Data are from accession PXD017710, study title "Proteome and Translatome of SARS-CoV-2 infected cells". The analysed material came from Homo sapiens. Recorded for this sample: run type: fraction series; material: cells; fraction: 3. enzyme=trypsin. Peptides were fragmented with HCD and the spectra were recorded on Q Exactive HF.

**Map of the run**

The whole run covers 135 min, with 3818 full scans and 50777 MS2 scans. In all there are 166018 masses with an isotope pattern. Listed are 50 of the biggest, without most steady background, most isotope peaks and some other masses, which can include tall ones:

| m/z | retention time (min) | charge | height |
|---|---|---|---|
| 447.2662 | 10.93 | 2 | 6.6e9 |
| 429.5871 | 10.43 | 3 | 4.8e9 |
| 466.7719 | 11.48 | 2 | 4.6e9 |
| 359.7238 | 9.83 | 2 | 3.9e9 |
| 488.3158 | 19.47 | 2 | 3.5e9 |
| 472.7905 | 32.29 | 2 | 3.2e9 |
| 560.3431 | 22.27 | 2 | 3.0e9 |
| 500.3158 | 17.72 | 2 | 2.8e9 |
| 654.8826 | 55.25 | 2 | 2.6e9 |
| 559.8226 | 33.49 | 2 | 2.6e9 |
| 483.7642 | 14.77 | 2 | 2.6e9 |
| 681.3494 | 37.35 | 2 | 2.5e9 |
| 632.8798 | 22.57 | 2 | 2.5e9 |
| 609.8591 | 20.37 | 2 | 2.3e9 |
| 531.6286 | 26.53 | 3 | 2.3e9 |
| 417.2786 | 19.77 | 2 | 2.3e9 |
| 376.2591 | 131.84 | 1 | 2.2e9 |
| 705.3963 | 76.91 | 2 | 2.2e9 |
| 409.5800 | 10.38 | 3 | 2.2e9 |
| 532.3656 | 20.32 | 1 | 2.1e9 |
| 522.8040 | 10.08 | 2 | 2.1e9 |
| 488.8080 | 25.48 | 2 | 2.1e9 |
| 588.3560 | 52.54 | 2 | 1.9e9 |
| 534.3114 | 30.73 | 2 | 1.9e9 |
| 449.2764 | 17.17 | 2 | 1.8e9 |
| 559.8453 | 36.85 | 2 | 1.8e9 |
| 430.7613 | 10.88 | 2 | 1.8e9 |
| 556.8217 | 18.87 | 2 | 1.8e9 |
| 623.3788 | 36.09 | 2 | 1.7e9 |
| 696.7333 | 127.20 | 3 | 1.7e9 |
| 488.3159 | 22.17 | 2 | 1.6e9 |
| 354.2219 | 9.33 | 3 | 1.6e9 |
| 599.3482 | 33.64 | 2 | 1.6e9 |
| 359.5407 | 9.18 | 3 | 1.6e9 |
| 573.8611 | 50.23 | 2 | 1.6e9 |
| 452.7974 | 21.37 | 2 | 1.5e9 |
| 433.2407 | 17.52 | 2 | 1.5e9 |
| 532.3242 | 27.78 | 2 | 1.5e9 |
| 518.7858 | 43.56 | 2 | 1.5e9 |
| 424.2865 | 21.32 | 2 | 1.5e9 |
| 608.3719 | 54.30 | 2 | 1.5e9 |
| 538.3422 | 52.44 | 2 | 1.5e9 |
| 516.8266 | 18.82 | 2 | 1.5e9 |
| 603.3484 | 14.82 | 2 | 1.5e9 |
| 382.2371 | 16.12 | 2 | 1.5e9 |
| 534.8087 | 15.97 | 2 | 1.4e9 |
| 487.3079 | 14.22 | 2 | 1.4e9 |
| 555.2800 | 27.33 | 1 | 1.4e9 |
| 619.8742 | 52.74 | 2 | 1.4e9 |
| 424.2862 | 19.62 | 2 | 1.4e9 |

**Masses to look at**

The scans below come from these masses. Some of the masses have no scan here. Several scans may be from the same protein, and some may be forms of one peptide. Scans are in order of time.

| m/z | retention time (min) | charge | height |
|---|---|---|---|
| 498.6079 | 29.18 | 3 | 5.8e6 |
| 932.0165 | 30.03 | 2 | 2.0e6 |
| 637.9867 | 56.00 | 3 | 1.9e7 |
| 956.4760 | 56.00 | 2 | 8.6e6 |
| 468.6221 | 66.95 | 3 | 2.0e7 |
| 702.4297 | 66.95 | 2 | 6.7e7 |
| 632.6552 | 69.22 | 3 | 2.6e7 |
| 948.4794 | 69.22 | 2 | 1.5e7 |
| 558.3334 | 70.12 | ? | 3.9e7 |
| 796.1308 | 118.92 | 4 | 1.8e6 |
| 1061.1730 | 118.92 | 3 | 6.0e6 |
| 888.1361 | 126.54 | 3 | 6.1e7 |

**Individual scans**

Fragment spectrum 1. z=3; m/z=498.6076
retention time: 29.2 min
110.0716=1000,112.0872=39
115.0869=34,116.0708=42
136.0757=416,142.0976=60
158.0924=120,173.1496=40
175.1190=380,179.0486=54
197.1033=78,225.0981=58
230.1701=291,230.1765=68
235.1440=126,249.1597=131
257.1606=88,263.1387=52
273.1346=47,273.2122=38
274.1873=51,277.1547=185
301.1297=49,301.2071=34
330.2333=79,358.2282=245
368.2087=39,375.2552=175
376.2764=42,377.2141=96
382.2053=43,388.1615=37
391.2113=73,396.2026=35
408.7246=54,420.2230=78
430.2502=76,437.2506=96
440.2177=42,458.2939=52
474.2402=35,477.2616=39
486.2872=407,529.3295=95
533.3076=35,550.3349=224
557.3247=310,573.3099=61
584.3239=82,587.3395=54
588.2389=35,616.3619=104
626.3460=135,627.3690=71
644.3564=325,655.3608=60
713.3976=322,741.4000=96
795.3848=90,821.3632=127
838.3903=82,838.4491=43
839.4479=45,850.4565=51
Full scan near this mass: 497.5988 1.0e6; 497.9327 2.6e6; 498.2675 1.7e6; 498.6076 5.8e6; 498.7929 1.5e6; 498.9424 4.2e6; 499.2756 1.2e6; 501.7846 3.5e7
Ions assigned:
175.12: y_1
274.19: y_2
437.25: y_3
550.33: y_4
713.40: y_5
850.46: y_6
358.23: b_1
486.29: b_2
557.32: b_3
644.36: b_4
391.21: b_5^2
158.09: y_1-17
257.16: y_2-17
420.22: y_3-17
533.31: y_4-17
626.35: b_4-18
382.21: b_5-18^2
330.23: a_1
458.29: a_2
529.33: a_3
616.36: a_4
197.10: int(SH-28)
225.10: int(SH)
235.14: int(YV-28)
249.16: int(YL-28)
263.14: int(YV)
273.13: int(HY-28)
277.15: int(YL)
301.13: int(HY)
388.16: int(SHY)
440.22: int(YLY)
110.07: H immonium
112.09: R-17 immonium
136.08: Y immonium
230.17: intact tag
Possible peptides:
#1 [+229.1629]-QQASHYLYVR | near certain, 99%
Source protein: Ribosomal RNA-processing protein 7 homolog A (RRP7A, Q9Y3A4)

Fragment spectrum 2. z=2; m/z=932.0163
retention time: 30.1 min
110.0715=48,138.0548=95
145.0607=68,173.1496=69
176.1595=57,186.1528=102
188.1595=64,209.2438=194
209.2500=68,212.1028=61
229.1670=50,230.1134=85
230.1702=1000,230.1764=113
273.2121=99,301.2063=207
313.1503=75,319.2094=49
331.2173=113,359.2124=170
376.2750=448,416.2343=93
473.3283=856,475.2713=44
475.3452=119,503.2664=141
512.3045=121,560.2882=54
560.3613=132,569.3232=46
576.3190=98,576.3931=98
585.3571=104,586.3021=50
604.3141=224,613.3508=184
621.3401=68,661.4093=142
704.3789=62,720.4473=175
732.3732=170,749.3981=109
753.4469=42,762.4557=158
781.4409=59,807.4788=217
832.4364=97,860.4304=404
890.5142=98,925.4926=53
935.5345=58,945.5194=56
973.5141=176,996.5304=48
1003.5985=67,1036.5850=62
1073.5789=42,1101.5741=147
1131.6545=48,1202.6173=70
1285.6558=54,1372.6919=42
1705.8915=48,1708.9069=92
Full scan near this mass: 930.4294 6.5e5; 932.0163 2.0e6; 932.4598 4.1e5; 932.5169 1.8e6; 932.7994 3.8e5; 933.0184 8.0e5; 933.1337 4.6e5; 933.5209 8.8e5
Ions assigned:
376.28: y_1
473.33: y_2
560.36: y_3
661.41: y_4
762.46: y_5
890.51: y_6
1003.60: y_7
1131.65: y_8
359.21: b_1
416.23: b_2
503.27: b_3
604.31: b_4
732.37: b_5
860.43: b_6
973.51: b_7
1101.57: b_8
1202.62: b_9
586.30: b_4-18
1285.66: b_10-18
1372.69: b_11-18
331.22: a_1
475.27: a_3
576.32: a_4
704.38: a_5
832.44: a_6
945.52: a_7
1073.58: a_8
145.06: int(GS)
212.10: int(TQ-18)
230.11: int(TQ)
230.17: intact tag
Possible peptides:
#1 [+229.1629]-EGSTQQLQTTSPK[+229.1629] | near certain, 99%
Source protein: RNA-binding protein 26 (RBM26, Q5T8P6)

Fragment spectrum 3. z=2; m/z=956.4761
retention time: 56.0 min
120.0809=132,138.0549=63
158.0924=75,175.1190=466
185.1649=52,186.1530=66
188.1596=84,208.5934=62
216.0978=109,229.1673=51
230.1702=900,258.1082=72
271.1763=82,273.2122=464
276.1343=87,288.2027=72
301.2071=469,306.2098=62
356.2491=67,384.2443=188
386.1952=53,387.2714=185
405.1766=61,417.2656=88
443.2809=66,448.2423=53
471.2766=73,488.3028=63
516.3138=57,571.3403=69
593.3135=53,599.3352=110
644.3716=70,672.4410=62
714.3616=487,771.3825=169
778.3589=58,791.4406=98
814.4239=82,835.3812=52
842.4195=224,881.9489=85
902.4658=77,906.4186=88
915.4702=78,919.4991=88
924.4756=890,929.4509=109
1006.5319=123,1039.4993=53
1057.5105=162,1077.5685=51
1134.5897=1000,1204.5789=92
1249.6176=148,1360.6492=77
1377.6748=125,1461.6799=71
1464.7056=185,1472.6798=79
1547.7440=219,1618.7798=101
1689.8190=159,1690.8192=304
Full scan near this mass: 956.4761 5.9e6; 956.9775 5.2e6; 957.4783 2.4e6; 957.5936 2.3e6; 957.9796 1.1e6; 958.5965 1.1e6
Ions assigned:
175.12: y_1
288.20: y_2
387.27: y_3
516.31: y_4
644.37: y_5
791.44: y_6
919.50: y_7
1006.53: y_8
1077.57: y_9
1134.59: y_10
1249.62: y_11
1377.67: y_12
1464.71: y_13
301.21: b_1
448.24: b_2
778.36: b_5
835.38: b_6
906.42: b_7
158.09: y_1-17
271.18: y_2-17
902.47: y_7-17
1360.65: y_12-17
1547.74: y_14-64
384.24: b_2-64
471.28: b_3-64
599.34: b_4-64
714.36: b_5-64
771.38: b_6-64
842.42: b_7-64
929.45: b_8-64
1057.51: b_9-64
1204.58: b_10-64
1461.68: b_12-64
273.21: a_1
924.48: precursor-64^2
216.10: int(SQ)
258.11: int(QE)
276.13: int(QF)
405.18: int(FQE)
120.08: F immonium
230.17: intact tag
Possible peptides:
#1 [+229.1629]-AM[+15.9949]SQDGASQFQEVIR | near certain, 99%
Source protein: UTP--glucose-1-phosphate uridylyltransferase (UGP2, Q16851)

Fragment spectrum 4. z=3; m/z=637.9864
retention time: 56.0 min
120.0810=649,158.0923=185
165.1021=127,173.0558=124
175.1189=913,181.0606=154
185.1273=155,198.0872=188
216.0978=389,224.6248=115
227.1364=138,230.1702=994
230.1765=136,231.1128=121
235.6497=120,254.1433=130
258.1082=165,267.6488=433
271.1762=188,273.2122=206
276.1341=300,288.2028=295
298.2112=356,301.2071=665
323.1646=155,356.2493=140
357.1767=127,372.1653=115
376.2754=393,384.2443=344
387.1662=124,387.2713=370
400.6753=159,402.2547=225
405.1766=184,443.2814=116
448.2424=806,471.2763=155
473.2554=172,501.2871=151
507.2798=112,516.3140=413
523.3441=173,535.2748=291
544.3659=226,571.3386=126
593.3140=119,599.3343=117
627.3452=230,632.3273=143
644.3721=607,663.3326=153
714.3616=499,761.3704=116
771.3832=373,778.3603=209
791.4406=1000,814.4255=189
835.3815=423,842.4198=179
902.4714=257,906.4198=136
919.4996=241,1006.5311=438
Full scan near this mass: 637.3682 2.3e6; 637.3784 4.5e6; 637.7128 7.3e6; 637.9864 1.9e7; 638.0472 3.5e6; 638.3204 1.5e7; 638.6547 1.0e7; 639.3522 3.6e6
The same neutral mass as scan 3, in a different charge state and at about the same time. The peaks in common include scan 3's y_1, y_2, y_3, y_4, y_5, y_6, y_7 and y_8.
Ions assigned:
175.12: y_1
288.20: y_2
387.27: y_3
516.31: y_4
644.37: y_5
791.44: y_6
919.50: y_7
1006.53: y_8
301.21: b_1
448.24: b_2
535.27: b_3
663.33: b_4
778.36: b_5
835.38: b_6
906.42: b_7
158.09: y_1-17
271.18: y_2-17
627.35: y_5-17
902.47: y_7-17
384.24: b_2-64
471.28: b_3-64
599.33: b_4-64
714.36: b_5-64
771.38: b_6-64
842.42: b_7-64
273.21: a_1
507.28: a_3
173.06: int(DG)
198.09: int(SQ-18)
216.10: int(SQ)
258.11: int(QE)
276.13: int(QF)
357.18: int(QEV)
387.17: int(FQE-18)
405.18: int(FQE)
120.08: F immonium
230.17: intact tag
Possible peptides:
#1 [+229.1629]-AM[+15.9949]SQDGASQFQEVIR | near certain, 99%
Source protein: UTP--glucose-1-phosphate uridylyltransferase (UGP2, Q16851)

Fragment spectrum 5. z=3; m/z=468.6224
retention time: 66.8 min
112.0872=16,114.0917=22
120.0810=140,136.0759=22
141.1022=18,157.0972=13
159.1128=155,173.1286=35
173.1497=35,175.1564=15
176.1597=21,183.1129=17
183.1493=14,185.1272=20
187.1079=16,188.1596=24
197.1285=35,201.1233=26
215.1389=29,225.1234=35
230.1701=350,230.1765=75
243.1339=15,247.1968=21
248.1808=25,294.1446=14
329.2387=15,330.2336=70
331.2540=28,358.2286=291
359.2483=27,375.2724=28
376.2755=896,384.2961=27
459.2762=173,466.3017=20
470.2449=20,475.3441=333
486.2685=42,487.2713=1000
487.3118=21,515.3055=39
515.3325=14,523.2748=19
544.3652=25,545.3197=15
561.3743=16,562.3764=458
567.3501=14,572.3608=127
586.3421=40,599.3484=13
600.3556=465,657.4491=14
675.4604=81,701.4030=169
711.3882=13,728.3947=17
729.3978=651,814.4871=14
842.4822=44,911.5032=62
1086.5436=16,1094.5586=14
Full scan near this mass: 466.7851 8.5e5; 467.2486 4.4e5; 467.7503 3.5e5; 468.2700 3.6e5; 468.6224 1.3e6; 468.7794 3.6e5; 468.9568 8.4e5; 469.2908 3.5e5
Ions assigned:
376.28: y_1
475.34: y_2
562.38: y_3
675.46: y_4
358.23: b_1
487.27: b_2
600.36: b_3
729.40: b_4
842.48: b_5
359.25: y_1-17
544.37: y_3-18
657.45: y_4-18
515.31: y_7-17^2
470.24: b_2-17
711.39: b_4-18
911.50: b_6-18
330.23: a_1
459.28: a_2
572.36: a_3
701.40: a_4
814.49: a_5
159.11: int(SV-28)
173.13: int(LS-28)
183.11: int(LS-18)
187.11: int(SV)
201.12: int(LS)
215.14: int(EL-28)
225.12: int(EL-18)
243.13: int(EL)
230.17: intact tag
Possible peptides:
#1 [+229.1629]-QELELSVK[+229.1629] | near certain, 99%
Source protein: UTP--glucose-1-phosphate uridylyltransferase (UGP2, Q16851)

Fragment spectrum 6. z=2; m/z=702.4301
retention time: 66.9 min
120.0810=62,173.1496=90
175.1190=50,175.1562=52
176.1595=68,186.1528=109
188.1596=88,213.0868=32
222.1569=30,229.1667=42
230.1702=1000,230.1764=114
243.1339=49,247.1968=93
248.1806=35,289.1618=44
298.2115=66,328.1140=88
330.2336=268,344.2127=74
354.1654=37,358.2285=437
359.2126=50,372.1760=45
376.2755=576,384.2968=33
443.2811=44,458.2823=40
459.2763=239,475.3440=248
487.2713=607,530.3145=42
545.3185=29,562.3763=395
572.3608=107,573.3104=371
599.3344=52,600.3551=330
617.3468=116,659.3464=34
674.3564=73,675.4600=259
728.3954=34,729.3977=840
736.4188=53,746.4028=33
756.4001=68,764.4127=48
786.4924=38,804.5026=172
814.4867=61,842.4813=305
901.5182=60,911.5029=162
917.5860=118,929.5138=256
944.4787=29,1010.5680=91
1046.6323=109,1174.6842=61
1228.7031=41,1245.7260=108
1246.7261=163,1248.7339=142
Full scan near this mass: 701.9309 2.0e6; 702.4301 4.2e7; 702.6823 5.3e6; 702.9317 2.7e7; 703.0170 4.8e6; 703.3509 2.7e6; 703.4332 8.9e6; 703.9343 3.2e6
Same neutral mass as scan 5, in a different charge state and at about the same time. The peaks in common include that scan's b_2, b_3, b_4, b_5, y_1, y_2, y_3 and y_4.
Ions assigned:
376.28: y_1
475.34: y_2
562.38: y_3
675.46: y_4
804.50: y_5
917.59: y_6
1046.63: y_7
358.23: b_1
487.27: b_2
600.36: b_3
729.40: b_4
842.48: b_5
929.51: b_6
786.49: y_5-18
911.50: b_6-18
1010.57: b_7-18
330.23: a_1
459.28: a_2
572.36: a_3
814.49: a_5
901.52: a_6
243.13: int(EL)
354.17: int(ELE-18)
372.18: int(ELE)
230.17: intact tag
Possible peptides:
#1 [+229.1629]-QELELSVK[+229.1629] | near certain, 99%
Source protein: UTP--glucose-1-phosphate uridylyltransferase (UGP2, Q16851)

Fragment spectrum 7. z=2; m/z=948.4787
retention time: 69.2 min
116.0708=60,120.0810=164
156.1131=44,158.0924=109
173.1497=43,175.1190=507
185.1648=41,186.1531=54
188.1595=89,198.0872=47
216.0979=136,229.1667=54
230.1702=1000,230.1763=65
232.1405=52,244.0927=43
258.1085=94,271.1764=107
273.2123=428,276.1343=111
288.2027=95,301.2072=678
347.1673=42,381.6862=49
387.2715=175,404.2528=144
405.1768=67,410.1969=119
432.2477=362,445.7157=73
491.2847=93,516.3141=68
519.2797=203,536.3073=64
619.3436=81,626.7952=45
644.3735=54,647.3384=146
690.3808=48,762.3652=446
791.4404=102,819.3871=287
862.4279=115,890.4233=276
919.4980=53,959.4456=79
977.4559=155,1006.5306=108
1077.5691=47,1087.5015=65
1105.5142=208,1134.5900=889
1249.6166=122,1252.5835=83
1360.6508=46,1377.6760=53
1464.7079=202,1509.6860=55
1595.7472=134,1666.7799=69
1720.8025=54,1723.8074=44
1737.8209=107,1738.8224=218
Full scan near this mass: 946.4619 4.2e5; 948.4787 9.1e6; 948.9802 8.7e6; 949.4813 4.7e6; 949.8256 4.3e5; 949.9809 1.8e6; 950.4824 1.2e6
Against scan 4, this peptide measures about 15.99 Da lighter. Shared peaks include scan 4's y_1, y_2, y_3, y_4, y_5, y_6, y_7 and y_8. Moved by the same mass: that scan's b_2 to 432.25, b_3 to 519.28, b_4 to 647.34, b_5 to 762.37, b_6 to 819.39.
Ions assigned:
175.12: y_1
288.20: y_2
387.27: y_3
516.31: y_4
644.37: y_5
791.44: y_6
919.50: y_7
1006.53: y_8
1077.57: y_9
1134.59: y_10
1249.62: y_11
1377.68: y_12
1464.71: y_13
1595.75: y_14
301.21: b_1
432.25: b_2
519.28: b_3
647.34: b_4
762.37: b_5
819.39: b_6
890.42: b_7
977.46: b_8
1105.51: b_9
1252.58: b_10
1509.69: b_12
158.09: y_1-17
271.18: y_2-17
1360.65: y_12-17
959.45: b_8-18
1087.50: b_9-18
273.21: a_1
404.25: a_2
491.28: a_3
619.34: a_4
862.43: a_7
198.09: int(SQ-18)
216.10: int(SQ)
244.09: int(QD)
258.11: int(QE)
276.13: int(QF)
405.18: int(FQE)
120.08: F immonium
230.17: intact tag
Possible peptides:
#1 [+229.1629]-AMSQDGASQFQEVIR | near certain, 99%
Source protein: UTP--glucose-1-phosphate uridylyltransferase (UGP2, Q16851)

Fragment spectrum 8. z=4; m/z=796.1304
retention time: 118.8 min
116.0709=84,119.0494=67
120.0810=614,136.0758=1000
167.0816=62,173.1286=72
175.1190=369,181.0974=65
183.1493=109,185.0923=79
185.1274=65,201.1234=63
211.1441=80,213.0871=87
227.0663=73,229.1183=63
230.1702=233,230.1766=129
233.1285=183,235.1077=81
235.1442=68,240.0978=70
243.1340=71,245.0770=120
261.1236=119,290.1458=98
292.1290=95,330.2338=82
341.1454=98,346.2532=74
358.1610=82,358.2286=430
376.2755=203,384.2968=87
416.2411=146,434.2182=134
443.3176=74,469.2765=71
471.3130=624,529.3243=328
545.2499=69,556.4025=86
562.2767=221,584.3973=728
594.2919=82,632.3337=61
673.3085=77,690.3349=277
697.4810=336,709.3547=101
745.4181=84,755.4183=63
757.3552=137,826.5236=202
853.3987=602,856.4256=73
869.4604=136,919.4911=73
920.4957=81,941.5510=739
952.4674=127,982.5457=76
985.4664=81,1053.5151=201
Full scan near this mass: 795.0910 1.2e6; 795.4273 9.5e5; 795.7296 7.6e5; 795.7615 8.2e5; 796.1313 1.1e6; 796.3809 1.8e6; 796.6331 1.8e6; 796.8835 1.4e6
Ions assigned:
175.12: y_1
434.22: y_3
562.28: y_4
690.33: y_5
853.40: y_6
952.47: y_7
1053.52: y_8
358.23: b_1
471.31: b_2
584.40: b_3
697.48: b_4
826.52: b_5
941.55: b_6
545.25: y_4-17
673.31: y_5-17
330.23: a_1
443.32: a_2
556.40: a_3
173.13: int(TV-28)
185.09: int(DP-28)
201.12: int(TV)
213.09: int(DP)
227.07: int(ED-18)
233.13: int(PY-28)
243.13: int(IE)
245.08: int(ED)
261.12: int(PY)
292.13: int(YQ)
358.16: int(IED)
120.08: F immonium
136.08: Y immonium
230.17: intact tag
Possible peptides:
#1 [+229.1629]-QLIIEDPYYGNDSDFETVYQQC[+57.0215]VR | near certain, 99%
Source protein: Low molecular weight phosphotyrosine protein phosphatase (ACP1, P24666)

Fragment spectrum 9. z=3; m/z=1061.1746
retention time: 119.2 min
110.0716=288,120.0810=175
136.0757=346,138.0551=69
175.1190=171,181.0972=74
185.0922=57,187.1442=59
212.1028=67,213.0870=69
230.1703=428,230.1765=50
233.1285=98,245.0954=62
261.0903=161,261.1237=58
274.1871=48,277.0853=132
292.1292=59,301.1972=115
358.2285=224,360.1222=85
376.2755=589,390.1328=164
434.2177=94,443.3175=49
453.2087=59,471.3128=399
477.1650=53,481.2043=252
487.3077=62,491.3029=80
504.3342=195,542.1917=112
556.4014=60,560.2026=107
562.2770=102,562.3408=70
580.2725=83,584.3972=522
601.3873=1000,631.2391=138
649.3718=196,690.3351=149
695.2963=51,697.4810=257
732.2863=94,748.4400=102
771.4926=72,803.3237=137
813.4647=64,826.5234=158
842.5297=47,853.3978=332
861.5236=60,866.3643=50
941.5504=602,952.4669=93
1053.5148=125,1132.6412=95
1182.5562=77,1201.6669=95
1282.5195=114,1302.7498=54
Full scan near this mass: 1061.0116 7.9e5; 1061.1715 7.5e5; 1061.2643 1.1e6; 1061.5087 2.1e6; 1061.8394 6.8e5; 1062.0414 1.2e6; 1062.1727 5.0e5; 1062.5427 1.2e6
The same neutral mass as scan 8, at another charge and at about the same time. Shared peaks include scan 8's b_6, y_1, y_3, y_4, y_5, y_6, y_7 and y_8.
Ions assigned:
175.12: y_1
274.19: y_2
434.22: y_3
562.28: y_4
690.34: y_5
853.40: y_6
952.47: y_7
1053.51: y_8
1182.56: y_9
358.23: b_1
471.31: b_2
584.40: b_3
697.48: b_4
826.52: b_5
941.55: b_6
1201.67: b_8
443.32: a_2
556.40: a_3
185.09: int(DP-28)
213.09: int(DP)
233.13: int(PY-28)
261.12: int(PY)
292.13: int(YQ)
481.20: int(PYYG)
120.08: F immonium
136.08: Y immonium
230.17: intact tag
Possible peptides:
#1 [+229.1629]-QLIIEDPYYGNDSDFETVYQQC[+57.0215]VR | near certain, 99%
Source protein: Low molecular weight phosphotyrosine protein phosphatase (ACP1, P24666)

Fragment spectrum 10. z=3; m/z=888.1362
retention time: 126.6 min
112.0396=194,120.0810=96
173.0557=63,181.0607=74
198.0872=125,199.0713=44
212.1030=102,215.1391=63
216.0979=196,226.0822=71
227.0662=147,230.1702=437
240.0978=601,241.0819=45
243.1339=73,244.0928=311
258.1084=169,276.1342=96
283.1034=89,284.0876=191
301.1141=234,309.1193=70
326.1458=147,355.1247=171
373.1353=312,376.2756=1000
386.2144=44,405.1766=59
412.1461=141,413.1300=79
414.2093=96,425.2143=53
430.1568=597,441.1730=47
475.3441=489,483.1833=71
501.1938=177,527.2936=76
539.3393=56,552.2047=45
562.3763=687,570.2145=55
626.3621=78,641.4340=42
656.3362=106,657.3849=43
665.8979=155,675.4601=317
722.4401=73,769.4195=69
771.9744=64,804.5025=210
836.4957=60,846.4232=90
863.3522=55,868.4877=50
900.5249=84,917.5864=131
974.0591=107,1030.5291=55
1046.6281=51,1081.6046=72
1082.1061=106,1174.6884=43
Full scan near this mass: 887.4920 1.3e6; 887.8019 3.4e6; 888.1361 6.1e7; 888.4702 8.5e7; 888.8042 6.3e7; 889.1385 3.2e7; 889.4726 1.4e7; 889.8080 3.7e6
Compared with scan 6, the neutral mass is about 1258.54 Da heavier. Recurring here: that scan's y_1, y_2, y_3, y_4, y_5, y_6 and y_7.
Ions assigned:
376.28: y_1
475.34: y_2
562.38: y_3
675.46: y_4
804.50: y_5
917.59: y_6
1046.63: y_7
1174.69: y_8
665.90: y_9^2
722.44: y_10^2
771.97: y_11^2
836.50: y_12^2
900.52: y_13^2
974.06: y_14^2
1081.60: y_16^2
258.11: b_2
373.14: b_3
430.16: b_4
501.19: b_5
863.35: b_8
657.38: y_9-17^2
240.10: b_2-18
241.08: b_2-17
355.12: b_3-18
412.15: b_4-18
413.13: b_4-17
483.18: b_5-18
570.21: b_6-18
173.06: int(DG)
198.09: int(SQ-18)
215.14: int(EL-28)
216.10: int(SQ)
243.13: int(EL)
244.09: int(QD)
276.13: int(QF)
301.11: int(QDG)
405.18: int(FQE)
414.21: int(RQE)
527.29: int(IRQE)
120.08: F immonium
230.17: intact tag
1082.11: y_16^2 M+1
Possible peptides:
#1 [+42.0106]-SQDGASQFQEVIRQELELSVK[+229.1629] | near certain, 99%
Source protein: UTP--glucose-1-phosphate uridylyltransferase (UGP2, Q16851)

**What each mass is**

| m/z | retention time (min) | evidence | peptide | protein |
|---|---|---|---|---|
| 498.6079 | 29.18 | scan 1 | [+229.1629]-QQASHYLYVR | RRP7A |
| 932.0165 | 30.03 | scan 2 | [+229.1629]-EGSTQQLQTTSPK[+229.1629] | RBM26 |
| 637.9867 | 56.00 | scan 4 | [+229.1629]-AM[+15.9949]SQDGASQFQEVIR | UGP2 |
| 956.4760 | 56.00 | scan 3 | [+229.1629]-AM[+15.9949]SQDGASQFQEVIR | UGP2 |
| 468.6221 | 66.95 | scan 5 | [+229.1629]-QELELSVK[+229.1629] | UGP2 |
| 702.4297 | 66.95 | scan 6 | [+229.1629]-QELELSVK[+229.1629] | UGP2 |
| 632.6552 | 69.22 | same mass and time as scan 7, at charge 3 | [+229.1629]-AMSQDGASQFQEVIR | UGP2 |
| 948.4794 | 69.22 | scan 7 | [+229.1629]-AMSQDGASQFQEVIR | UGP2 |
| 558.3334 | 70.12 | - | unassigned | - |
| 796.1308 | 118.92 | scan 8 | [+229.1629]-QLIIEDPYYGNDSDFETVYQQC[+57.0215]VR | ACP1 |
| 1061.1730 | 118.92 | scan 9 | [+229.1629]-QLIIEDPYYGNDSDFETVYQQC[+57.0215]VR | ACP1 |
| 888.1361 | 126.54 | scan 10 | [+42.0106]-SQDGASQFQEVIRQELELSVK[+229.1629] | UGP2 |

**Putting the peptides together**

- Scans 3, 4, 5, 6, 7 and 10: 3 peptides of UTP--glucose-1-phosphate uridylyltransferase (UGP2, Q16851). These scans cover residues 11-33 of its 508 residues.